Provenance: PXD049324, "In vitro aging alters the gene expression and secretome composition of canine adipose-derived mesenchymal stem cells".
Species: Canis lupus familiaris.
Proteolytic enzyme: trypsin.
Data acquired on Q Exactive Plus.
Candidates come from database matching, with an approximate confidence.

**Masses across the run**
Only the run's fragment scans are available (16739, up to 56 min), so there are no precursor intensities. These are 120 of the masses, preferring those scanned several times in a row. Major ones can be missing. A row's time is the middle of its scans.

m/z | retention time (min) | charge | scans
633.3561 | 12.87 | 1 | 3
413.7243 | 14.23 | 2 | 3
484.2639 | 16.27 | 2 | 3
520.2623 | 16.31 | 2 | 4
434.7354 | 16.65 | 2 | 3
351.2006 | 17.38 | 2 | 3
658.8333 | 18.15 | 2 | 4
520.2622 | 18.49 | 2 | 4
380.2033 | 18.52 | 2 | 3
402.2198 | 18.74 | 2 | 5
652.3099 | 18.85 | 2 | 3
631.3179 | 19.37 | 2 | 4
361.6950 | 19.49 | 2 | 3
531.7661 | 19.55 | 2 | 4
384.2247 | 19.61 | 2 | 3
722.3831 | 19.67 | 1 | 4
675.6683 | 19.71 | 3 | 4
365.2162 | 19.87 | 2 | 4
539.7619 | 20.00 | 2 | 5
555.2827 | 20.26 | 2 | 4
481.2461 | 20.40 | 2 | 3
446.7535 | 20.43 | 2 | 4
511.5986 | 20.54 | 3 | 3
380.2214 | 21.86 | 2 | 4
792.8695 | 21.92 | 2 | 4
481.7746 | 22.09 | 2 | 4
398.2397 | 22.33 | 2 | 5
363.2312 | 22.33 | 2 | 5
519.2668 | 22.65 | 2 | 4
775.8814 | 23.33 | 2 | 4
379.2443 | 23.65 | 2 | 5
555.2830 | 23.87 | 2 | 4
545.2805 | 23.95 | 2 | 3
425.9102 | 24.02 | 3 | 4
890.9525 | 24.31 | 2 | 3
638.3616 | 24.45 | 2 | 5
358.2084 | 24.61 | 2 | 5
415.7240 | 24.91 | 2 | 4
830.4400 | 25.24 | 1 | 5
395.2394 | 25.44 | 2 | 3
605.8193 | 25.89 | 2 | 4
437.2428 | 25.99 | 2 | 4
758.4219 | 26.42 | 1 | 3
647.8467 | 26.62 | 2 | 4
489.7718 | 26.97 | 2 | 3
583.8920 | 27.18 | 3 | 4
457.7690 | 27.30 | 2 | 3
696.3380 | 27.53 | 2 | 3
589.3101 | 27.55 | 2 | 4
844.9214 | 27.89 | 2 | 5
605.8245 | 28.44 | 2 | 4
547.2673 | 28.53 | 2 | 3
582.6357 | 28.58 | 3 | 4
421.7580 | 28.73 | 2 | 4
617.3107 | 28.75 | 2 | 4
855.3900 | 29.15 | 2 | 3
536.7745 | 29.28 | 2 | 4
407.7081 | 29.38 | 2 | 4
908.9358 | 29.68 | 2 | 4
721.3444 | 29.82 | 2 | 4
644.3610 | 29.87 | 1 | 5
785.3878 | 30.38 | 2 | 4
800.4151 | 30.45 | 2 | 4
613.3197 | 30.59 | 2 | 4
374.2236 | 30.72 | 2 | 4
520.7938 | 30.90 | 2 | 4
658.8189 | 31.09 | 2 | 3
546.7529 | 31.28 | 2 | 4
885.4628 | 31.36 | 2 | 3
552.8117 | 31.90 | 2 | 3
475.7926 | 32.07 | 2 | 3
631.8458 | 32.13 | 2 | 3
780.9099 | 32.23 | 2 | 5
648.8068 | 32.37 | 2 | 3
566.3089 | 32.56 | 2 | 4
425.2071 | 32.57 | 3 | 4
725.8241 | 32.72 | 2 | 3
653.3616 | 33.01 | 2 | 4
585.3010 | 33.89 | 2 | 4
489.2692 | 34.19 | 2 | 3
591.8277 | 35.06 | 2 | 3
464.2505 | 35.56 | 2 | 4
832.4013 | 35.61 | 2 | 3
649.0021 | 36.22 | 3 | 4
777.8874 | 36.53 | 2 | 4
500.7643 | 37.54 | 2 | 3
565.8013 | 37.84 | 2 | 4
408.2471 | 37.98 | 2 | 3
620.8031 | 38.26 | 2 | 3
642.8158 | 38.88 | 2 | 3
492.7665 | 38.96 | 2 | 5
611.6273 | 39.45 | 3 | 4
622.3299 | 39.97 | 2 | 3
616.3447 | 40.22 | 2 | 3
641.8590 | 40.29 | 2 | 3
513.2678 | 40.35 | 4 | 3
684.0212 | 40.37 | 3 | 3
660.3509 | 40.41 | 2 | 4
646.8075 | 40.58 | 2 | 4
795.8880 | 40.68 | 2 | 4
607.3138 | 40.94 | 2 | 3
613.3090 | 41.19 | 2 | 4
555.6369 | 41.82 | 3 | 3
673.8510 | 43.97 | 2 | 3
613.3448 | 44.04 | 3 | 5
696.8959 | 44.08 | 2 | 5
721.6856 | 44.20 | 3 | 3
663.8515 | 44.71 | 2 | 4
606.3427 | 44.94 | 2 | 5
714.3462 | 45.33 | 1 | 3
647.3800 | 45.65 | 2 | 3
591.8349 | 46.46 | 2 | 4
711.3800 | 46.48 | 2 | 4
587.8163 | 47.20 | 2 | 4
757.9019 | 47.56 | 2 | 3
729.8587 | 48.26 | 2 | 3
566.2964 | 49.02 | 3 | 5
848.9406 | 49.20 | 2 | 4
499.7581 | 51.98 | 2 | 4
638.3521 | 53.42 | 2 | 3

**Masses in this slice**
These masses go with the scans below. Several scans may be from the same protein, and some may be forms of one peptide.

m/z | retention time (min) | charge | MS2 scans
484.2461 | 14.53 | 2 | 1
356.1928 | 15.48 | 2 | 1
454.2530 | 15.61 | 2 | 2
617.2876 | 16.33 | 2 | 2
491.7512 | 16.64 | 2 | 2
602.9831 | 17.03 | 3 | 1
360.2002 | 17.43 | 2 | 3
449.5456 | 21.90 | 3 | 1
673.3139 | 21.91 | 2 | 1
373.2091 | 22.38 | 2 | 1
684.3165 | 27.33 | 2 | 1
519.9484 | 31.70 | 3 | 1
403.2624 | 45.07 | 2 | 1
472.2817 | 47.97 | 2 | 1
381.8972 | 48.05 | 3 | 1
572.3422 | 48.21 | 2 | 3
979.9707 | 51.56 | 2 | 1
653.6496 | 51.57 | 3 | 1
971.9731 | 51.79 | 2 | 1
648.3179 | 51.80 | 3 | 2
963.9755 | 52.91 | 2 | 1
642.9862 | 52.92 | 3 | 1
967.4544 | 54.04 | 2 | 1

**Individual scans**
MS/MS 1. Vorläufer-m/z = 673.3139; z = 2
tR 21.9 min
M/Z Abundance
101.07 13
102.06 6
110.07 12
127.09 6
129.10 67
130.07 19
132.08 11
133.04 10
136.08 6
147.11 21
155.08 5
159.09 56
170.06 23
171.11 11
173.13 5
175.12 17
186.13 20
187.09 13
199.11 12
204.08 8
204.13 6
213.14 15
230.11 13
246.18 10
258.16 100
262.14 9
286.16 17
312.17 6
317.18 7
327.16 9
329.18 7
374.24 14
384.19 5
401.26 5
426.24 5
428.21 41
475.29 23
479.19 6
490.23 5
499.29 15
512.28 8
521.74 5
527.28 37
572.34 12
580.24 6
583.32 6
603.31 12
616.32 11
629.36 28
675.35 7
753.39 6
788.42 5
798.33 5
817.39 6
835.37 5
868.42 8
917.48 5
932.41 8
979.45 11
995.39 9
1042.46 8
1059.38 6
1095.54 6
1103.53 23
Assignment: WVQDSM[Oxidation]AHLDK (confidence 99%)
Annotated peaks: {"imm Q": 101.07, "imm H": 110.07, "y1-H2O": 129.10, "y1": 147.11, "imm W": 159.09, "a2": 258.16, "y2": 262.14, "b2": 286.16, "y4": 512.28, "y9-H2O^2+": 521.74, "y5": 583.32, "y7-CH4SO": 753.39, "y7": 817.39, "y8-CH4SO": 868.42, "y8": 932.41, "y9-H2O": 1042.46, "y10-CH4SO": 1095.54}

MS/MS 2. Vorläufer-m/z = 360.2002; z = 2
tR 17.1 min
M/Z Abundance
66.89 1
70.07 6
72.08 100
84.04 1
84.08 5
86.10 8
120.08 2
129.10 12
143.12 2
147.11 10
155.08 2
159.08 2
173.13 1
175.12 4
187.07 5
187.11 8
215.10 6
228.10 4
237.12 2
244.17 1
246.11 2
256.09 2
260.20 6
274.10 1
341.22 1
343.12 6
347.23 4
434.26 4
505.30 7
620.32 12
Assignment: VDASSLK (confidence 99%)
Annotated peaks: {"imm V": 72.08, "imm K-NH3": 84.08, "imm L/I": 86.10, "y1-H2O": 129.10, "y1": 147.11, "internal AS": 159.08, "internal DA": 187.07, "a2": 187.11, "b2": 215.10, "internal ASS-H2O": 228.10, "internal ASS": 246.11, "internal DAS-H2O": 256.09, "y2": 260.20, "internal DAS": 274.10, "y3": 347.23, "y4": 434.26, "y5": 505.30, "y6": 620.32}

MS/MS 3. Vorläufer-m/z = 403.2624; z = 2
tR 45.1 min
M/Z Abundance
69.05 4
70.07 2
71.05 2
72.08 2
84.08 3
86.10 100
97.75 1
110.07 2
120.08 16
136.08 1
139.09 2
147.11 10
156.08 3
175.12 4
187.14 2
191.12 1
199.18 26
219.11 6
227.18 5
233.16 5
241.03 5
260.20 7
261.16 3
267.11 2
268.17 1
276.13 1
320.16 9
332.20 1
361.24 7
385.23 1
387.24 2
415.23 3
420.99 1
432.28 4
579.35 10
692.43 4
Assignment: LLFATLK (confidence 99%)
Annotated peaks: {"imm K-NH3": 84.08, "imm L/I": 86.10, "imm F": 120.08, "y1": 147.11, "internal FA-CO": 191.12, "a2": 199.18, "internal FA": 219.11, "b2": 227.18, "internal LF-CO": 233.16, "y2": 260.20, "internal LF": 261.16, "internal FAT": 320.16, "internal LFA": 332.20, "y3": 361.24, "y4": 432.28, "y5": 579.35, "y6": 692.43}

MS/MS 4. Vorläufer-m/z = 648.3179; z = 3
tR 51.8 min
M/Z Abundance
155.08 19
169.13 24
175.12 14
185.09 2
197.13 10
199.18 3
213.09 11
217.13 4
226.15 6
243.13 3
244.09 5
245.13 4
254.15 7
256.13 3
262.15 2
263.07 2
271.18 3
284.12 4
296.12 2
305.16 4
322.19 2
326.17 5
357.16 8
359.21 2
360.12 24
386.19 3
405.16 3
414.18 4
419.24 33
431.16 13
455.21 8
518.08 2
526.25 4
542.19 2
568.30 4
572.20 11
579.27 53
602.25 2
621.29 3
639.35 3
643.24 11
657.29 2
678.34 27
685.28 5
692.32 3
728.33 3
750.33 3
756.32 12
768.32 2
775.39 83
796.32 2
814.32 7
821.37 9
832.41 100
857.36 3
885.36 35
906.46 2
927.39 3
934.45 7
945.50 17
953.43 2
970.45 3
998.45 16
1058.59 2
Assignment: APDM[Oxidation]PDLELLGPVC[Carbamidomethyl]PFR (confidence 99%)
Annotated peaks: {"internal GP": 155.08, "internal PV-CO": 169.13, "y1": 175.12, "internal PD-CO": 185.09, "internal PV": 197.13, "internal PD": 213.09, "internal PF-CO": 217.13, "internal LE": 243.13, "internal PF": 245.13, "internal GPV": 254.15, "a3": 256.13, "internal DM[Oxidation]": 263.07, "b3": 284.12, "y2-NH3": 305.16, "y2": 322.19, "internal PDL": 326.17, "internal PVC[Carbamidomethyl]": 357.16, "internal PDM[Oxidation]": 360.12, "internal C[Carbamidomethyl]PF": 405.16, "internal GPVC[Carbamidomethyl]": 414.18, "y3": 419.24, "b4": 431.16, "internal PDLE": 455.21, "internal PDLEL": 568.30, "internal PDM[Oxidation]PD": 572.20, "y4": 579.27, "b6": 643.24, "y5": 678.34, "internal PDM[Oxidation]PDL": 685.28, "b7-CH4SO": 692.32, "a7": 728.33, "b7": 756.32, "y6": 775.39, "b8-CH4SO": 821.37, "y7": 832.41, "b8": 885.36, "b9-CH4SO": 934.45, "y8": 945.50, "a9": 970.45, "b9": 998.45, "y9": 1058.59}

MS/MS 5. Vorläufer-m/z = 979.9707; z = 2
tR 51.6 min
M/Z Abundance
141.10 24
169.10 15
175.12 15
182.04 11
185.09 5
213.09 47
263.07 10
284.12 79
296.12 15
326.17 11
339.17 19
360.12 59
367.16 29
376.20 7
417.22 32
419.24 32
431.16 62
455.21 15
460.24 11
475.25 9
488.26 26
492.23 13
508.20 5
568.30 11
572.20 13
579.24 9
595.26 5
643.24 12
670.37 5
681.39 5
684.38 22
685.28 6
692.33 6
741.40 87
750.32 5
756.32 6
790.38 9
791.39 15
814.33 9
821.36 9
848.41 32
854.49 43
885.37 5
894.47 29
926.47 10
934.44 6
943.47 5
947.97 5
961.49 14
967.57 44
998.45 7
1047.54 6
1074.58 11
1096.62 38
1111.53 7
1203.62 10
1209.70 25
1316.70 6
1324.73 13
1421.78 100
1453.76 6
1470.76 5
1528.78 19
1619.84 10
Against scan 4, this peptide measures about 15.99 Da heavier. Shared peaks include scan 4's b3, b4, b6, b7, b8, b9, y1 and y3. Moved by the same mass: scan 4's y6 to 791.39, y7 to 848.41, y8 to 961.49, y9 to 1074.58.
Assignment: APDM[Oxidation]PDLELLGP[Oxidation]VC[Carbamidomethyl]PFR (confidence 50%); else APDM[Oxidation]PDLELLGPVC[Carbamidomethyl]P[Oxidation]FR (confidence 20%)
The fragments leave the site open.
Annotated peaks (top candidate): {"a2": 141.10, "b2": 169.10, "y1": 175.12, "b3": 284.12, "internal PDL": 326.17, "internal PDM[Oxidation]": 360.12, "b4-CH4SO": 367.16, "y3": 419.24, "b4": 431.16, "internal PDLE": 455.21, "internal PDLEL": 568.30, "internal PDM[Oxidation]PD": 572.20, "b6-CH4SO": 579.24, "b6": 643.24, "internal PDLELL": 681.39, "internal PDM[Oxidation]PDL": 685.28, "b7-CH4SO": 692.33, "b7": 756.32, "y6": 791.39, "b8-CH4SO": 821.36, "y7": 848.41, "b8": 885.37, "precursor-CH4SO^2+": 947.97, "y8": 961.49, "b9": 998.45, "b10-CH4SO": 1047.54, "y9": 1074.58, "b10": 1111.53, "y10": 1203.62, "y11": 1316.70, "y13": 1528.78}

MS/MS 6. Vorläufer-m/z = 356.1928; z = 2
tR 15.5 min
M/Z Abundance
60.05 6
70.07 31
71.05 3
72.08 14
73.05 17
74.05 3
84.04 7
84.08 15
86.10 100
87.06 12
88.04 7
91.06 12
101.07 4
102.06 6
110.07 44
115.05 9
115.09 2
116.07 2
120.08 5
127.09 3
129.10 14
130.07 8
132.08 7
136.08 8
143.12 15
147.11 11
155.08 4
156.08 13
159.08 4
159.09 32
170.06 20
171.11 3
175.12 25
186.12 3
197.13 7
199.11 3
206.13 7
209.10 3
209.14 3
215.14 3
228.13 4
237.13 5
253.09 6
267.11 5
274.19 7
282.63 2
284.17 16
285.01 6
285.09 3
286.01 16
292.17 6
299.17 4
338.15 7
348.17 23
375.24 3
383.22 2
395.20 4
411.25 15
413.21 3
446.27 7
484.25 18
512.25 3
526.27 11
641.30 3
Assignment: GGLAEHK (confidence 50%)
Annotated peaks: {"imm E-H2O": 84.04, "imm K-NH3": 84.08, "imm L/I": 86.10, "a2": 87.06, "imm E": 102.06, "imm H": 110.07, "b2": 115.05, "y1-H2O": 129.10, "y1": 147.11, "b3": 228.13, "y2": 284.17, "b4": 299.17, "internal AEH": 338.15, "y3-H2O": 395.20, "y3": 413.21, "y4": 484.25}

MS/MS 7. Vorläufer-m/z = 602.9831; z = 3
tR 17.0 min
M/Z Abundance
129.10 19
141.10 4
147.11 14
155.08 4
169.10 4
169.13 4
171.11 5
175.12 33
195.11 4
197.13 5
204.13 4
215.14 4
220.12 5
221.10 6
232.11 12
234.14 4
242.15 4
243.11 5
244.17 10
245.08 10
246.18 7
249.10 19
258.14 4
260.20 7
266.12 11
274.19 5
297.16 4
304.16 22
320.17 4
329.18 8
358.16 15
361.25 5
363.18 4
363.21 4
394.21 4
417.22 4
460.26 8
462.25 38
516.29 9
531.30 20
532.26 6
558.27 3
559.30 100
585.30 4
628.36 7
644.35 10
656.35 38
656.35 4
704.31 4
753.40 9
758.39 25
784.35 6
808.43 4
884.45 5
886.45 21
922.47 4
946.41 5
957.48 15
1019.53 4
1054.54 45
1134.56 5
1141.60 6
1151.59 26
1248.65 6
Assignment: QHPVPPPPAQNQNQVR (confidence 98%)
Annotated peaks: {"internal PA-CO": 141.10, "internal PA": 169.10, "internal PV-CO": 169.13, "y1": 175.12, "internal PP": 195.11, "internal PV": 197.13, "internal QN": 243.11, "b2-NH3": 249.10, "b2": 266.12, "y2": 274.19, "internal PAQ": 297.16, "b6-NH3^2+": 320.17, "b3": 363.18, "internal PPAQ": 394.21, "internal PPPPA": 460.26, "b4": 462.25, "y4": 516.29, "a5": 531.30, "b5": 559.30, "a6": 628.36, "y5": 644.35, "b6": 656.35, "b7": 753.40, "y6": 758.39, "y7": 886.45, "y8": 957.48, "y9": 1054.54, "y10-NH3": 1134.56, "y10": 1151.59, "y11": 1248.65}

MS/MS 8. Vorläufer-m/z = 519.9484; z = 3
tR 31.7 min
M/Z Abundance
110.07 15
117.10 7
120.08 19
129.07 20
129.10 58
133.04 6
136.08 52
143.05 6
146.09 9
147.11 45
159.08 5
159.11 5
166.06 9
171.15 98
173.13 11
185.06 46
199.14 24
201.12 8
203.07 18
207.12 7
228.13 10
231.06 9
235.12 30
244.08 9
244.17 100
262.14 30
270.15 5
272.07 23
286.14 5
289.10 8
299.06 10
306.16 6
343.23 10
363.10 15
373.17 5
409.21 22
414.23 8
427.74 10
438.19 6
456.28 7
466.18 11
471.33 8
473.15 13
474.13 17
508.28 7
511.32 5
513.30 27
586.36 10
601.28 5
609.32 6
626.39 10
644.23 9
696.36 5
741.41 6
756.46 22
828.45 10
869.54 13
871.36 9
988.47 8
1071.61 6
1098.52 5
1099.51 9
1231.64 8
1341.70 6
Assignment: VVQC[Carbamidomethyl]SDLGLDKVPK (confidence 99%)
Annotated peaks: {"y1-H2O": 129.10, "imm C(cam)": 133.04, "y1": 147.11, "a2": 171.15, "b2": 199.14, "y2": 244.17, "internal DLG": 286.14, "y3": 343.23, "internal C[Carbamidomethyl]SD": 363.10, "internal SDLG": 373.17, "internal GLDK": 414.23, "internal LDKV": 456.28, "y4": 471.33, "y5": 586.36, "y7": 756.46, "y8": 869.54, "y10": 1071.61, "y11": 1231.64, "y12-H2O": 1341.70}

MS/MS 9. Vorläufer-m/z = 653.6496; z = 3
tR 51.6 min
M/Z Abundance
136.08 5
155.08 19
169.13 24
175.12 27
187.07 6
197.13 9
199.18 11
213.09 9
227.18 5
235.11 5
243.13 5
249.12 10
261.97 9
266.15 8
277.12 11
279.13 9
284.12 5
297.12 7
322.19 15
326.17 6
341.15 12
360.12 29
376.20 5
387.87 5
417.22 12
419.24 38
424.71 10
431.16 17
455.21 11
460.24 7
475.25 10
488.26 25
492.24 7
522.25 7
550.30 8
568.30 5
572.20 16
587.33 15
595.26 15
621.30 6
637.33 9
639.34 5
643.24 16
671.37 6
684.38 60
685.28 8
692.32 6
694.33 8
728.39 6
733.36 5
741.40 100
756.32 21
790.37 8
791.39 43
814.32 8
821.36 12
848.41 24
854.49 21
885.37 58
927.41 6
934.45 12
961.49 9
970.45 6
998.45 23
Against scan 4, the neutral mass is about 16.00 Da heavier. Shared peaks include scan 4's b3, b4, b6, b7, b8, b9, y1 and y2. Moved by the same mass: that scan's y4 to 595.26, y5 to 694.33, y6 to 791.39, y7 to 848.41, y8 to 961.49.
Assignment: APDM[Oxidation]PDLELLGPVC[Carbamidomethyl]P[Oxidation]FR (confidence 60%); else APDM[Oxidation]PDLELLGP[Oxidation]VC[Carbamidomethyl]PFR (confidence 10%)
The fragments leave the site open.
Annotated peaks (top candidate): {"y1": 175.12, "b3": 284.12, "y2": 322.19, "internal PDL": 326.17, "internal PDM[Oxidation]": 360.12, "y3-H2O": 417.22, "y7^2+": 424.71, "b4": 431.16, "internal PDLE": 455.21, "internal PDLEL": 568.30, "internal PDM[Oxidation]PD": 572.20, "y4": 595.26, "b6": 643.24, "internal PDM[Oxidation]PDL": 685.28, "b7-CH4SO": 692.32, "y5": 694.33, "b7": 756.32, "y6": 791.39, "b8-CH4SO": 821.36, "y7": 848.41, "b8": 885.37, "b9-CH4SO": 934.45, "y8": 961.49, "a9": 970.45, "b9": 998.45}

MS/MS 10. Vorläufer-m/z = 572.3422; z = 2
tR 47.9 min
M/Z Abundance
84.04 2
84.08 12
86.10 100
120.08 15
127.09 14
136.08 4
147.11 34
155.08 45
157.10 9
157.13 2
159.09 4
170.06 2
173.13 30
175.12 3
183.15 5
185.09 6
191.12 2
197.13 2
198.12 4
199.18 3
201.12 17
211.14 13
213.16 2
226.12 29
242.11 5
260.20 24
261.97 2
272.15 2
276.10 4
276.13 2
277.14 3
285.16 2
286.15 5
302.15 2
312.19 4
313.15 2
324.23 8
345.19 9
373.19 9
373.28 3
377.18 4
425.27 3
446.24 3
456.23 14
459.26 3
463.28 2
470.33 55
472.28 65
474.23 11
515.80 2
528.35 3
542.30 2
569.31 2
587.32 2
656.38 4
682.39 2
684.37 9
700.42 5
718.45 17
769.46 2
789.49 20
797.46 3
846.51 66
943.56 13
Assignment: ISPGAFTPLLK (confidence 99%)
Annotated peaks: {"imm K-NH3": 84.08, "imm L/I": 86.10, "imm F": 120.08, "internal PG-CO": 127.09, "y1": 147.11, "internal PG": 155.08, "internal SP-CO": 157.10, "a2": 173.13, "internal PL-CO": 183.15, "internal SP": 185.09, "b2": 201.12, "internal PL": 211.14, "internal PGA": 226.12, "internal SPG": 242.11, "y2": 260.20, "internal GAF": 276.13, "internal TPL": 312.19, "internal SPGA": 313.15, "internal PLL": 324.23, "internal PGAF": 373.19, "y3": 373.28, "internal GAFT": 377.18, "internal TPLL": 425.27, "internal FTPL": 459.26, "y9-H2O^2+": 463.28, "y4": 470.33, "y9^2+": 472.28, "internal PGAFT": 474.23, "y10^2+": 515.80, "y6": 718.45, "y7": 789.49, "y8": 846.51, "y9": 943.56}

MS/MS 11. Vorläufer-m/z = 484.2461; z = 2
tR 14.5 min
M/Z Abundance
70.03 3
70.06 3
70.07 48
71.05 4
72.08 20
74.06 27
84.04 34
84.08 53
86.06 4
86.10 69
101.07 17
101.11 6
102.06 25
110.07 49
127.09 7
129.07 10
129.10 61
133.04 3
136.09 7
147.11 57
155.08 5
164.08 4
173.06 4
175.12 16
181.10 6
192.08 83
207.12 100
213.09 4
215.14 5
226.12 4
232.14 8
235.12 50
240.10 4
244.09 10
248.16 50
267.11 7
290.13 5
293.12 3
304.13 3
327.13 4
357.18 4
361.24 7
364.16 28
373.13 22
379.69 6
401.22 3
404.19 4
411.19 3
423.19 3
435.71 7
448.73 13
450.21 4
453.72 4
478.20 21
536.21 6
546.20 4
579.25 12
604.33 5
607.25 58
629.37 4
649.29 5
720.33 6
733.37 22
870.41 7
Assignment: [Delta:H(2)C(2)]-AHENEITK (confidence 80%)
Annotated peaks: {"a1": 70.07, "imm T": 74.06, "imm E-H2O": 84.04, "imm K-NH3": 84.08, "imm L/I": 86.10, "imm K": 101.11, "imm E": 102.06, "imm H": 110.07, "y1-H2O": 129.10, "y1": 147.11, "a2": 207.12, "internal IT": 215.14, "b2": 235.12, "internal EN": 244.09, "y2": 248.16, "internal HE": 267.11, "b5^2+": 304.13, "internal NEI": 357.18, "y3": 361.24, "b3": 364.16, "internal ENE": 373.13, "b7^2+": 411.19, "a4": 450.21, "b4": 478.20, "a5": 579.25, "y5": 604.33, "b5": 607.25, "b6": 720.33, "y6": 733.37}

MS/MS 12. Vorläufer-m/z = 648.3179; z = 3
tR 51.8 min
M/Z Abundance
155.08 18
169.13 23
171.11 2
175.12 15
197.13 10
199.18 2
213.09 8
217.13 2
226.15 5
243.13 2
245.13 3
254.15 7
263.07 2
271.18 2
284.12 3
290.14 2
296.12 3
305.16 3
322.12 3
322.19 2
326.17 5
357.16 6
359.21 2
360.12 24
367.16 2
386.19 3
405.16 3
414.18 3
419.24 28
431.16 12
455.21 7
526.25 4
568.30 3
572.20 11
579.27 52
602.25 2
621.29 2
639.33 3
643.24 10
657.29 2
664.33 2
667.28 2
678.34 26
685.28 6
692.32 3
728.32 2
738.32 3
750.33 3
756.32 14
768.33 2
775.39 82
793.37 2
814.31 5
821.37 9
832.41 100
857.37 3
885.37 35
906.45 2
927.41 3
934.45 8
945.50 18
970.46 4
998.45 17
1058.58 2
Same precursor as scan 4 and at about the same time. The peaks in common include scan 4's y2, y3, y4, y5, y6, y7, y8 and y9.
Assignment: APDM[Oxidation]PDLELLGPVC[Carbamidomethyl]PFR (confidence 99%)
Annotated peaks: {"internal GP": 155.08, "internal PV-CO": 169.13, "internal LG": 171.11, "y1": 175.12, "internal PV": 197.13, "internal PD": 213.09, "internal PF-CO": 217.13, "internal LE": 243.13, "internal PF": 245.13, "internal GPV": 254.15, "internal DM[Oxidation]": 263.07, "b3": 284.12, "y4^2+": 290.14, "y2-NH3": 305.16, "y2": 322.19, "internal PDL": 326.17, "internal PVC[Carbamidomethyl]": 357.16, "internal PDM[Oxidation]": 360.12, "b4-CH4SO": 367.16, "internal C[Carbamidomethyl]PF": 405.16, "internal GPVC[Carbamidomethyl]": 414.18, "y3": 419.24, "b4": 431.16, "internal PDLE": 455.21, "internal PDLEL": 568.30, "internal PDM[Oxidation]PD": 572.20, "y4": 579.27, "b6": 643.24, "y5": 678.34, "internal PDM[Oxidation]PDL": 685.28, "b7-CH4SO": 692.32, "a7": 728.32, "b7-H2O": 738.32, "b7": 756.32, "y6": 775.39, "b8-CH4SO": 821.37, "y7": 832.41, "a8": 857.37, "b8": 885.37, "b9-CH4SO": 934.45, "y8": 945.50, "b9": 998.45, "y9": 1058.58}

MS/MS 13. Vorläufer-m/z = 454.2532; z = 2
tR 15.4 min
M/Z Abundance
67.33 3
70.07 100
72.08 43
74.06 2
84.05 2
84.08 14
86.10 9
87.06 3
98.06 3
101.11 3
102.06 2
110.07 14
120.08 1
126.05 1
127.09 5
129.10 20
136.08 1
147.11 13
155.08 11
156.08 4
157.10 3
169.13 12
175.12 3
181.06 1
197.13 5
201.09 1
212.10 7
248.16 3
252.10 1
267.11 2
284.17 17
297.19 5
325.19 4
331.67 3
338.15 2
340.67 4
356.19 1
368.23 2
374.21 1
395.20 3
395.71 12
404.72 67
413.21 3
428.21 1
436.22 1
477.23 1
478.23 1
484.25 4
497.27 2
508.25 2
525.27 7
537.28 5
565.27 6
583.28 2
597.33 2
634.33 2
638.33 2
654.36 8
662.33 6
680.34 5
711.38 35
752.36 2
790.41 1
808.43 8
Assignment: VPGGLAEHK (confidence 99%)
Annotated peaks: {"imm P": 70.07, "imm V": 72.08, "imm E-H2O": 84.05, "imm K-NH3": 84.08, "imm L/I": 86.10, "imm K": 101.11, "imm E": 102.06, "imm H": 110.07, "internal PG-CO": 127.09, "y1-H2O": 129.10, "y1": 147.11, "internal PG": 155.08, "a2": 169.13, "b2": 197.13, "internal AE": 201.09, "internal PGG": 212.10, "internal EH": 267.11, "y2": 284.17, "internal PGGL": 325.19, "internal AEH": 338.15, "y7^2+": 356.19, "y3-H2O": 395.20, "y8-H2O^2+": 395.71, "y8^2+": 404.72, "y3": 413.21, "y4": 484.25, "internal PGGLAE": 525.27, "y5": 597.33, "y6": 654.36, "y7": 711.38, "y8": 808.43}

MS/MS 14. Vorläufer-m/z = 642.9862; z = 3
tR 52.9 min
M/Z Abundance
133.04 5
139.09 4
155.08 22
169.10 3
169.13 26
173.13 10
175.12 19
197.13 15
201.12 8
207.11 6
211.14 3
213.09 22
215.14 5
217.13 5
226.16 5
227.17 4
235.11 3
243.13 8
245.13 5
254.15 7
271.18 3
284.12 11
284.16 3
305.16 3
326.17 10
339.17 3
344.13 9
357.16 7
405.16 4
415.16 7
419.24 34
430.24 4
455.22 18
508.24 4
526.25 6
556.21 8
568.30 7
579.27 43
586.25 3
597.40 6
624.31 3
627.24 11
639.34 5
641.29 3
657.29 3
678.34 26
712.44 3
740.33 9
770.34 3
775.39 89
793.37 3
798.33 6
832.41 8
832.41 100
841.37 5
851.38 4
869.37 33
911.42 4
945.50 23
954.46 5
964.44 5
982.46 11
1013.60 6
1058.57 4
Compared with scan 4, the neutral mass is about 16.00 Da lighter. Shared peaks include scan 4's y1, y3, y4, y5, y6, y7, y8 and y9. Moved by the same mass: scan 4's b4 to 415.16, b6 to 627.24, b7 to 740.33, b8 to 869.37, b9 to 982.46.
Assignment: APDMPDLELLGPVC[Carbamidomethyl]PFR (confidence 99%)
Annotated peaks: {"imm C(cam)": 133.04, "internal GP": 155.08, "b2": 169.10, "internal PV-CO": 169.13, "y1": 175.12, "internal PV": 197.13, "internal PD": 213.09, "internal LE-CO": 215.14, "internal PF-CO": 217.13, "internal LL": 227.17, "internal LE": 243.13, "internal PF": 245.13, "internal GPV": 254.15, "b3": 284.12, "y2-NH3": 305.16, "internal PDL": 326.17, "internal PDM": 344.13, "internal PVC[Carbamidomethyl]": 357.16, "internal C[Carbamidomethyl]PF": 405.16, "b4": 415.16, "y3": 419.24, "internal PDLE": 455.22, "internal PDMPD": 556.21, "internal PDLEL": 568.30, "y4": 579.27, "b6": 627.24, "y5": 678.34, "b7": 740.33, "y6": 775.39, "y7": 832.41, "a8": 841.37, "b8": 869.37, "y8": 945.50, "a9": 954.46, "b9-H2O": 964.44, "b9": 982.46, "y9": 1058.57}

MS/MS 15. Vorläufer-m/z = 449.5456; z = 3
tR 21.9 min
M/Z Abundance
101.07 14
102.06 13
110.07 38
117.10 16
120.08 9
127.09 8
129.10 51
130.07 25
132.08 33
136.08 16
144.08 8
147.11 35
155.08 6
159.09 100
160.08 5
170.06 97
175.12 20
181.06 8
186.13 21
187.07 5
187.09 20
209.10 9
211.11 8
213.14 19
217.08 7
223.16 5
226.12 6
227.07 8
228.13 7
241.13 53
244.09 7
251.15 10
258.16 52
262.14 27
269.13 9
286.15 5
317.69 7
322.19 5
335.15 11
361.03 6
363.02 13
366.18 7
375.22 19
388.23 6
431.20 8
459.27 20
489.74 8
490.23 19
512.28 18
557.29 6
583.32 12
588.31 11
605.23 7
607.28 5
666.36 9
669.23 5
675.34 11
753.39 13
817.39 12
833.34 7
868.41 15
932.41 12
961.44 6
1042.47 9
Assignment: WVQDSM[Oxidation]AHLDK picked at isotope +1 (confidence 99%)
Annotated peaks: {"imm Q": 101.07, "imm H": 110.07, "y1-H2O": 129.10, "y1": 147.11, "imm W": 159.09, "a2": 258.16, "y2": 262.14, "b2": 286.15, "internal AHL": 322.19, "internal HLD": 366.18, "y3": 375.22, "y4": 512.28, "y5": 583.32, "y6-CH4SO": 666.36, "y7-CH4SO": 753.39, "y7": 817.39, "y8-CH4SO": 868.41, "y8": 932.41, "y9-H2O": 1042.47}

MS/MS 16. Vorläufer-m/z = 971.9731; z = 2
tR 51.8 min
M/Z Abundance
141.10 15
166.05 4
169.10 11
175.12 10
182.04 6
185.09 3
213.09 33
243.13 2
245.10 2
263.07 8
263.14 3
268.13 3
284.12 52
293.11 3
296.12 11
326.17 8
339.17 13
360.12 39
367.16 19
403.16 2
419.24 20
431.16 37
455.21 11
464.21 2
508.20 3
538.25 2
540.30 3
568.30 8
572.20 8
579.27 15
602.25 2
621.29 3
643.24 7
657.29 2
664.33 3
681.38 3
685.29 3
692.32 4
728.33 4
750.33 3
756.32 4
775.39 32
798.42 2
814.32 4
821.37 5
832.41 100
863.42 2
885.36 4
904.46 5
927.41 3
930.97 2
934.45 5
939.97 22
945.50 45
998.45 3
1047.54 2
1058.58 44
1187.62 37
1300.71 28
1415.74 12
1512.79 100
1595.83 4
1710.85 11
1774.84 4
Same neutral mass as scan 4, in a different charge state and at about the same time. The peaks in common include that scan's b9, y1, y3, y4, y6, y7, y8 and y9.
Assignment: APDM[Oxidation]PDLELLGPVC[Carbamidomethyl]PFR (confidence 99%)
Annotated peaks: {"a2": 141.10, "b2": 169.10, "y1": 175.12, "internal PD-CO": 185.09, "internal PD": 213.09, "internal LE": 243.13, "internal M[Oxidation]P": 245.10, "internal DM[Oxidation]": 263.07, "b3": 284.12, "internal PDL": 326.17, "internal PDM[Oxidation]": 360.12, "b4-CH4SO": 367.16, "a4": 403.16, "y3": 419.24, "b4": 431.16, "internal PDLE": 455.21, "b5-CH4SO": 464.21, "internal PDLEL": 568.30, "internal PDM[Oxidation]PD": 572.20, "y4": 579.27, "b6": 643.24, "internal PDLELL": 681.38, "internal PDM[Oxidation]PDL": 685.29, "b7-CH4SO": 692.32, "a7": 728.33, "b7": 756.32, "y6": 775.39, "b8-CH4SO": 821.37, "y7": 832.41, "b8": 885.36, "b9-CH4SO": 934.45, "precursor-CH4SO^2+": 939.97, "y8": 945.50, "b9": 998.45, "b10-CH4SO": 1047.54, "y9": 1058.58, "y10": 1187.62, "y11": 1300.71, "y12": 1415.74, "y13": 1512.79, "y14-CH4SO": 1595.83, "y15-CH4SO": 1710.85, "y15": 1774.84}

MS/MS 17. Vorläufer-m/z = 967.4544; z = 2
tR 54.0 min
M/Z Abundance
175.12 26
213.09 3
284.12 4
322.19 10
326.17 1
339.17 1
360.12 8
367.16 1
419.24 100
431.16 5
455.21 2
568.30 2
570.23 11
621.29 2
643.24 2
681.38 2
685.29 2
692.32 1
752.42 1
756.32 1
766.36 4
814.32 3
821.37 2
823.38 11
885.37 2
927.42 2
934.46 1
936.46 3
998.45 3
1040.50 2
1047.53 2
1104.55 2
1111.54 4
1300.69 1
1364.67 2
Against scan 16, the neutral mass is about 9.04 Da lighter. Recurring here: scan 16's b3, b4, b6, b7, b8, b9, y1 and y3. Shifted by that mass: scan 16's y4 to 570.23, y6 to 766.36, y7 to 823.38, y8 to 936.46.
Assignment: APDM[Oxidation]PDLELLGPVC[Trioxidation]PFR (confidence 90%)
Annotated peaks: {"y1": 175.12, "internal PD": 213.09, "b3": 284.12, "y2": 322.19, "internal PDL": 326.17, "internal PDM[Oxidation]": 360.12, "b4-CH4SO": 367.16, "y3": 419.24, "b4": 431.16, "internal PDLE": 455.21, "internal PDLEL": 568.30, "y4": 570.23, "b6": 643.24, "internal PDLELL": 681.38, "internal PDM[Oxidation]PDL": 685.29, "b7-CH4SO": 692.32, "b7": 756.32, "y6": 766.36, "b8-CH4SO": 821.37, "y7": 823.38, "b8": 885.37, "b9-CH4SO": 934.46, "y8": 936.46, "b9": 998.45, "b10-CH4SO": 1047.53, "b11-CH4SO": 1104.55, "b10": 1111.54, "b13": 1364.67}

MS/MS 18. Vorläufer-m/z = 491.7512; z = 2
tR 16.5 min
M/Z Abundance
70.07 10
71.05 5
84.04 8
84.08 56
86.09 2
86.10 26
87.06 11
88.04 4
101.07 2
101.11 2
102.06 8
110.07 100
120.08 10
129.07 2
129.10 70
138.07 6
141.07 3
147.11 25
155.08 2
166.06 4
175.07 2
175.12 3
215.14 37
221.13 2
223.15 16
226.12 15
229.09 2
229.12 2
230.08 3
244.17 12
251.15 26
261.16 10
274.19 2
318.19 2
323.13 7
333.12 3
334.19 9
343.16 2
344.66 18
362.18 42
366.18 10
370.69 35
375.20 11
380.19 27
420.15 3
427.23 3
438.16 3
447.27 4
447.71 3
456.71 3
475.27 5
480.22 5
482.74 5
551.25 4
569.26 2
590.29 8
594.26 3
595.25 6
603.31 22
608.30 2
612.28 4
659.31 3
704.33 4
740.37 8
Assignment: ELHLDNNK (confidence 99%)
Annotated peaks: {"imm E-H2O": 84.04, "imm K-NH3": 84.08, "imm L/I": 86.10, "imm N": 87.06, "imm D": 88.04, "imm K": 101.11, "a1": 102.06, "imm H": 110.07, "y1-H2O": 129.10, "y1": 147.11, "a2": 215.14, "internal LH-CO": 223.15, "internal NN": 229.09, "internal LD": 229.12, "internal DN": 230.08, "internal LH": 251.15, "y2": 261.16, "internal LDN": 343.16, "b3-H2O": 362.18, "internal HLD": 366.18, "y6^2+": 370.69, "y3": 375.20, "b3": 380.19, "y7^2+": 427.23, "b4-H2O": 475.27, "internal HLDN": 480.22, "precursor-H2O^2+": 482.74, "b5-H2O": 590.29, "y5": 603.31, "b5": 608.30, "b6-H2O": 704.33, "y6": 740.37}

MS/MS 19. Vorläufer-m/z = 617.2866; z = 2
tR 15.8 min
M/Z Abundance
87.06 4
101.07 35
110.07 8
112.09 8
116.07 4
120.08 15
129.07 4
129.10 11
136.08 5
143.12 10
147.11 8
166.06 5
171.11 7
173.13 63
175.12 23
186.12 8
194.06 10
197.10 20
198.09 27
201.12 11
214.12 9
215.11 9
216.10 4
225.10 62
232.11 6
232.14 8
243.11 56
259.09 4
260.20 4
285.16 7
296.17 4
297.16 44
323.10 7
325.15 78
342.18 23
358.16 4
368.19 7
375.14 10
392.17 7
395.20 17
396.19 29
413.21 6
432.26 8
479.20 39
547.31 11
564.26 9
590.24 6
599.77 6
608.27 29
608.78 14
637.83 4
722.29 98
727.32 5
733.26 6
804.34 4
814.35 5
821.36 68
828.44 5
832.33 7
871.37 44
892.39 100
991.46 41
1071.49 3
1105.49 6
Assignment: QNVAVNESC[Carbamidomethyl]GR (confidence 99%)
Annotated peaks: {"imm N": 87.06, "a1": 101.07, "imm R-NH3": 112.09, "internal VA-CO": 143.12, "internal VA": 171.11, "y1": 175.12, "internal NV-CO": 186.12, "internal NV": 214.12, "a2": 215.11, "b2-H2O": 225.10, "y2": 232.14, "b2": 243.11, "internal NVA": 285.16, "b3-NH3": 325.15, "b3": 342.18, "y3-NH3": 375.14, "y3": 392.17, "b4-H2O": 395.20, "b4-NH3": 396.19, "b4": 413.21, "y4": 479.20, "y5-H2O": 590.24, "y6": 722.29, "y7-NH3": 804.34, "y7": 821.36, "y8": 892.39, "y9": 991.46}

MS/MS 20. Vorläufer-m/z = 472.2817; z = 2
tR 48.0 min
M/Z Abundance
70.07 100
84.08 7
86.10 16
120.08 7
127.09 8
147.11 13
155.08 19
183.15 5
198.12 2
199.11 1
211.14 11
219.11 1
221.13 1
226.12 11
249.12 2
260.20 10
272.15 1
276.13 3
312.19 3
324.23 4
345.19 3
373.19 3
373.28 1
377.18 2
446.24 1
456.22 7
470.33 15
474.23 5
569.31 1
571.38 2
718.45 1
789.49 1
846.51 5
Relative to scan 10, the neutral mass is about 200.12 Da lighter. Shared peaks include that scan's y1, y2, y3, y4, y6, y7 and y8.
Assignment: PGAFTPLLK (confidence 90%)
Annotated peaks: {"imm P": 70.07, "imm K-NH3": 84.08, "imm L/I": 86.10, "imm F": 120.08, "a2": 127.09, "y1": 147.11, "b2": 155.08, "internal PL-CO": 183.15, "a3": 198.12, "internal TP": 199.11, "internal PL": 211.14, "internal AF": 219.11, "internal FT-CO": 221.13, "b3": 226.12, "internal FT": 249.12, "y2": 260.20, "internal GAF": 276.13, "internal TPL": 312.19, "internal PLL": 324.23, "a4": 345.19, "b4": 373.19, "y3": 373.28, "internal GAFT": 377.18, "a5": 446.24, "b5-H2O": 456.22, "y4": 470.33, "b5": 474.23, "y5": 571.38, "y6": 718.45, "y7": 789.49, "y8": 846.51}

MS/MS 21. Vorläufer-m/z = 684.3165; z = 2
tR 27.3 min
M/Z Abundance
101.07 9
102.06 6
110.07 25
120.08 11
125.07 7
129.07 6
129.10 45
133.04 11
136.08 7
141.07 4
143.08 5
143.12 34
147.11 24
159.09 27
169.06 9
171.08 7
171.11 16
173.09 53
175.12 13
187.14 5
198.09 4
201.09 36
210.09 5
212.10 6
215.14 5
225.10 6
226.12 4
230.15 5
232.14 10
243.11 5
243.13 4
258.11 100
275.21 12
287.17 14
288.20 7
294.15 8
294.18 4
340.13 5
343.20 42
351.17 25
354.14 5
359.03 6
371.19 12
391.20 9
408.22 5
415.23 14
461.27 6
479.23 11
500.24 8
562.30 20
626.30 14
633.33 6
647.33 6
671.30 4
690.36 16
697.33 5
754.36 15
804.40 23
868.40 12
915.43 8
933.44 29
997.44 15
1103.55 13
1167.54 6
Assignment: [Delta:H(2)C(2)]-SSGIENGAFQGM[Oxidation]K (confidence 85%)
Annotated peaks: {"imm Q": 101.07, "imm E": 102.06, "imm F": 120.08, "internal GA": 129.07, "y1-H2O": 129.10, "internal GI-CO": 143.12, "y1": 147.11, "internal GI": 171.11, "a2": 173.09, "b2": 201.09, "internal IE-CO": 215.14, "y2-CH4SO": 230.15, "internal NGA": 243.11, "internal IE": 243.13, "b3": 258.11, "y3-CH4SO": 287.17, "y2": 294.15, "a4": 343.20, "y3": 351.17, "b4": 371.19, "y4-CH4SO": 415.23, "y4": 479.23, "b5": 500.24, "y5-CH4SO": 562.30, "y5": 626.30, "y6-CH4SO": 633.33, "b7": 671.30, "y7-CH4SO": 690.36, "y6": 697.33, "y7": 754.36, "y8-CH4SO": 804.40, "y8": 868.40, "y9-CH4SO": 933.44, "y9": 997.44, "y11-CH4SO": 1103.55, "y11": 1167.54}

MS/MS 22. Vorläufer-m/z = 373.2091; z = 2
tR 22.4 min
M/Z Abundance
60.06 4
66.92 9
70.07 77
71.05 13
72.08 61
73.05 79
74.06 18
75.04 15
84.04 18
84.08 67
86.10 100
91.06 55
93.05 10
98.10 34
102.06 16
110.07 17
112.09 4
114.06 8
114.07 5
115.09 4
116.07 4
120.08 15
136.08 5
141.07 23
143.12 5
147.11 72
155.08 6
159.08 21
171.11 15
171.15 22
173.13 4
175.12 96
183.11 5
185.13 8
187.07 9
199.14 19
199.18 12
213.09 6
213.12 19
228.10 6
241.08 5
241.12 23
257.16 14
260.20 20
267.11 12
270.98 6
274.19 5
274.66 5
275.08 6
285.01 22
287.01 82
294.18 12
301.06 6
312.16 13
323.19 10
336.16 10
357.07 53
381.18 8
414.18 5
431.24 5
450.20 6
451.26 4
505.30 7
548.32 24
Assignment: no peptide assigned

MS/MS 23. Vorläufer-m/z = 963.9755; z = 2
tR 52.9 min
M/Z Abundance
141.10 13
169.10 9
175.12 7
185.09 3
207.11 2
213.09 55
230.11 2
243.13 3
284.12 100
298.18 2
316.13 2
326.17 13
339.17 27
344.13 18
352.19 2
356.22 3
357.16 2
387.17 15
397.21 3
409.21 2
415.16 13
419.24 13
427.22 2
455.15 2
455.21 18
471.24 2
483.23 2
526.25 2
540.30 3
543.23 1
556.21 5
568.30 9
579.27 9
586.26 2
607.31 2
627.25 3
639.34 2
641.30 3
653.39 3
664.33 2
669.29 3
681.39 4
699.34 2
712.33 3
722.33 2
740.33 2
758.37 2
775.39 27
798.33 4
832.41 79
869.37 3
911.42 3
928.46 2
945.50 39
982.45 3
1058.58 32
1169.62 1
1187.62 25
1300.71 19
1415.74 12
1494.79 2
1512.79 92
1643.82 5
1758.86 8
The same neutral mass as scan 14, in a different charge state and at about the same time. The peaks in common include scan 14's b9, y1, y3, y4, y6, y7, y8 and y9.
Assignment: APDMPDLELLGPVC[Carbamidomethyl]PFR (confidence 99%)
Annotated peaks: {"a2": 141.10, "b2": 169.10, "y1": 175.12, "internal PD-CO": 185.09, "internal PD": 213.09, "internal LE": 243.13, "b3": 284.12, "internal PDL": 326.17, "internal PDM": 344.13, "internal LEL": 356.22, "internal PVC[Carbamidomethyl]": 357.16, "a4": 387.17, "b4": 415.16, "y3": 419.24, "internal PDLE": 455.21, "internal DLEL": 471.24, "internal PDMPD": 556.21, "internal PDLEL": 568.30, "y4": 579.27, "b6": 627.25, "internal PDMPDL": 669.29, "internal PDLELL": 681.39, "a7": 712.33, "b7": 740.33, "y6-NH3": 758.37, "y6": 775.39, "y7": 832.41, "b8": 869.37, "y16^2+": 928.46, "y8": 945.50, "b9": 982.45, "y9": 1058.58, "y10-H2O": 1169.62, "y10": 1187.62, "y11": 1300.71, "y12": 1415.74, "y13": 1512.79, "y14": 1643.82, "y15": 1758.86}

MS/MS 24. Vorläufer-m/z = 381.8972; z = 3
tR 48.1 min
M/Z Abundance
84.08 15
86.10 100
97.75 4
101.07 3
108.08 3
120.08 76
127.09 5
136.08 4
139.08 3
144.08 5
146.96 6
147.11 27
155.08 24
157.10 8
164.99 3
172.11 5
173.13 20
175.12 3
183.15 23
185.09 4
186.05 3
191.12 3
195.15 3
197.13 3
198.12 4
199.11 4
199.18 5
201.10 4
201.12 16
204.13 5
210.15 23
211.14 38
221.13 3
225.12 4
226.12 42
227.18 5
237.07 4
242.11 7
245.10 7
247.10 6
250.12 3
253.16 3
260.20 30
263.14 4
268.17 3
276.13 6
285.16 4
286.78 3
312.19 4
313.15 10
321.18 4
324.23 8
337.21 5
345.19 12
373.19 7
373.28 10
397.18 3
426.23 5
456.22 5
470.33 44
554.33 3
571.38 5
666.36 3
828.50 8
Same neutral mass as scan 10, at another charge and at about the same time. Shared peaks include scan 10's b2, y1, y2, y3 and y4.
Assignment: ISPGAFTPLLK (confidence 99%)
Annotated peaks: {"imm K-NH3": 84.08, "imm L/I": 86.10, "imm F": 120.08, "internal PG-CO": 127.09, "y1": 147.11, "internal PG": 155.08, "internal SP-CO": 157.10, "a2": 173.13, "internal PL-CO": 183.15, "internal SP": 185.09, "internal TP": 199.11, "internal LL-CO": 199.18, "b2": 201.12, "internal PL": 211.14, "internal PGA": 226.12, "internal LL": 227.18, "internal SPG": 242.11, "y2": 260.20, "internal GAF": 276.13, "internal TPL": 312.19, "internal SPGA": 313.15, "internal PLL": 324.23, "internal PGAF": 373.19, "y3": 373.28, "b5": 426.23, "y4": 470.33, "y5": 571.38, "y8-H2O": 828.50}

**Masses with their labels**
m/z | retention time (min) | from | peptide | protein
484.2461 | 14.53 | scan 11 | [Delta:H(2)C(2)]-AHENEITK (uncertain) | DCN, if the peptide is right
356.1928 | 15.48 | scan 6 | GGLAEHK (uncertain) | DCN, if the peptide is right
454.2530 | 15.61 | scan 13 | VPGGLAEHK | DCN
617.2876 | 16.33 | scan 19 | QNVAVNESC[Carbamidomethyl]GR | ZYX
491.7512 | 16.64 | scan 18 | ELHLDNNK | DCN (or a close relative)
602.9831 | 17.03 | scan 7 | QHPVPPPPAQNQNQVR | ZYX
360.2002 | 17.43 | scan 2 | VDASSLK | DCN
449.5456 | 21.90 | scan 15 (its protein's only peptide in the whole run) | WVQDSM[Oxidation]AHLDK picked at isotope +1 | CCL2 (rests on one peptide)
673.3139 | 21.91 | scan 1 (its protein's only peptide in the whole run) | WVQDSM[Oxidation]AHLDK | CCL2 (rests on one peptide)
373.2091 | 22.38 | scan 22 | unknown | -
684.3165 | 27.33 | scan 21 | [Delta:H(2)C(2)]-SSGIENGAFQGM[Oxidation]K | DCN
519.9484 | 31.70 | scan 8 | VVQC[Carbamidomethyl]SDLGLDKVPK | DCN
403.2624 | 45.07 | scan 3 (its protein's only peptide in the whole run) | LLFATLK | CD55 (rests on one peptide)
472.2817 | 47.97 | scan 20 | PGAFTPLLK | DCN
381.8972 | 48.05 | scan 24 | ISPGAFTPLLK | DCN
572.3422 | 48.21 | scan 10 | ISPGAFTPLLK | DCN
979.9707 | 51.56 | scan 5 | APDM[Oxidation]PDLELLGP[Oxidation]VC[Carbamidomethyl]PFR (uncertain) | DCN, if the peptide is right
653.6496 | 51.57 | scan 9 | APDM[Oxidation]PDLELLGPVC[Carbamidomethyl]P[Oxidation]FR (uncertain) | DCN, if the peptide is right
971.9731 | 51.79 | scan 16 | APDM[Oxidation]PDLELLGPVC[Carbamidomethyl]PFR | DCN
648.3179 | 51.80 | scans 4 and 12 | APDM[Oxidation]PDLELLGPVC[Carbamidomethyl]PFR | DCN
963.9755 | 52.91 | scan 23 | APDMPDLELLGPVC[Carbamidomethyl]PFR | DCN
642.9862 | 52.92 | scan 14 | APDMPDLELLGPVC[Carbamidomethyl]PFR | DCN
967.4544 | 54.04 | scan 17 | APDM[Oxidation]PDLELLGPVC[Trioxidation]PFR | DCN

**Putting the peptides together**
- Scans 2, 4, 8, 10, 12, 13, 14, 16, 17, 18, 20, 21, 23 and 24: 8 peptides of Decorin (DCN, Q29393). These scans cover residues 42-58, 65-78, 121-131, 189-201, 237-243, 274-281 and 285-293 of its 360 residues. 1 of the peptides could also come from a close relative. Scans 5, 6, 9 and 11 may belong here too.
- Scans 7 and 19: 2 peptides of Zyxin (ZYX, A0A8C0Q872). These scans cover residues 326-341 and 374-384 of its 570 residues.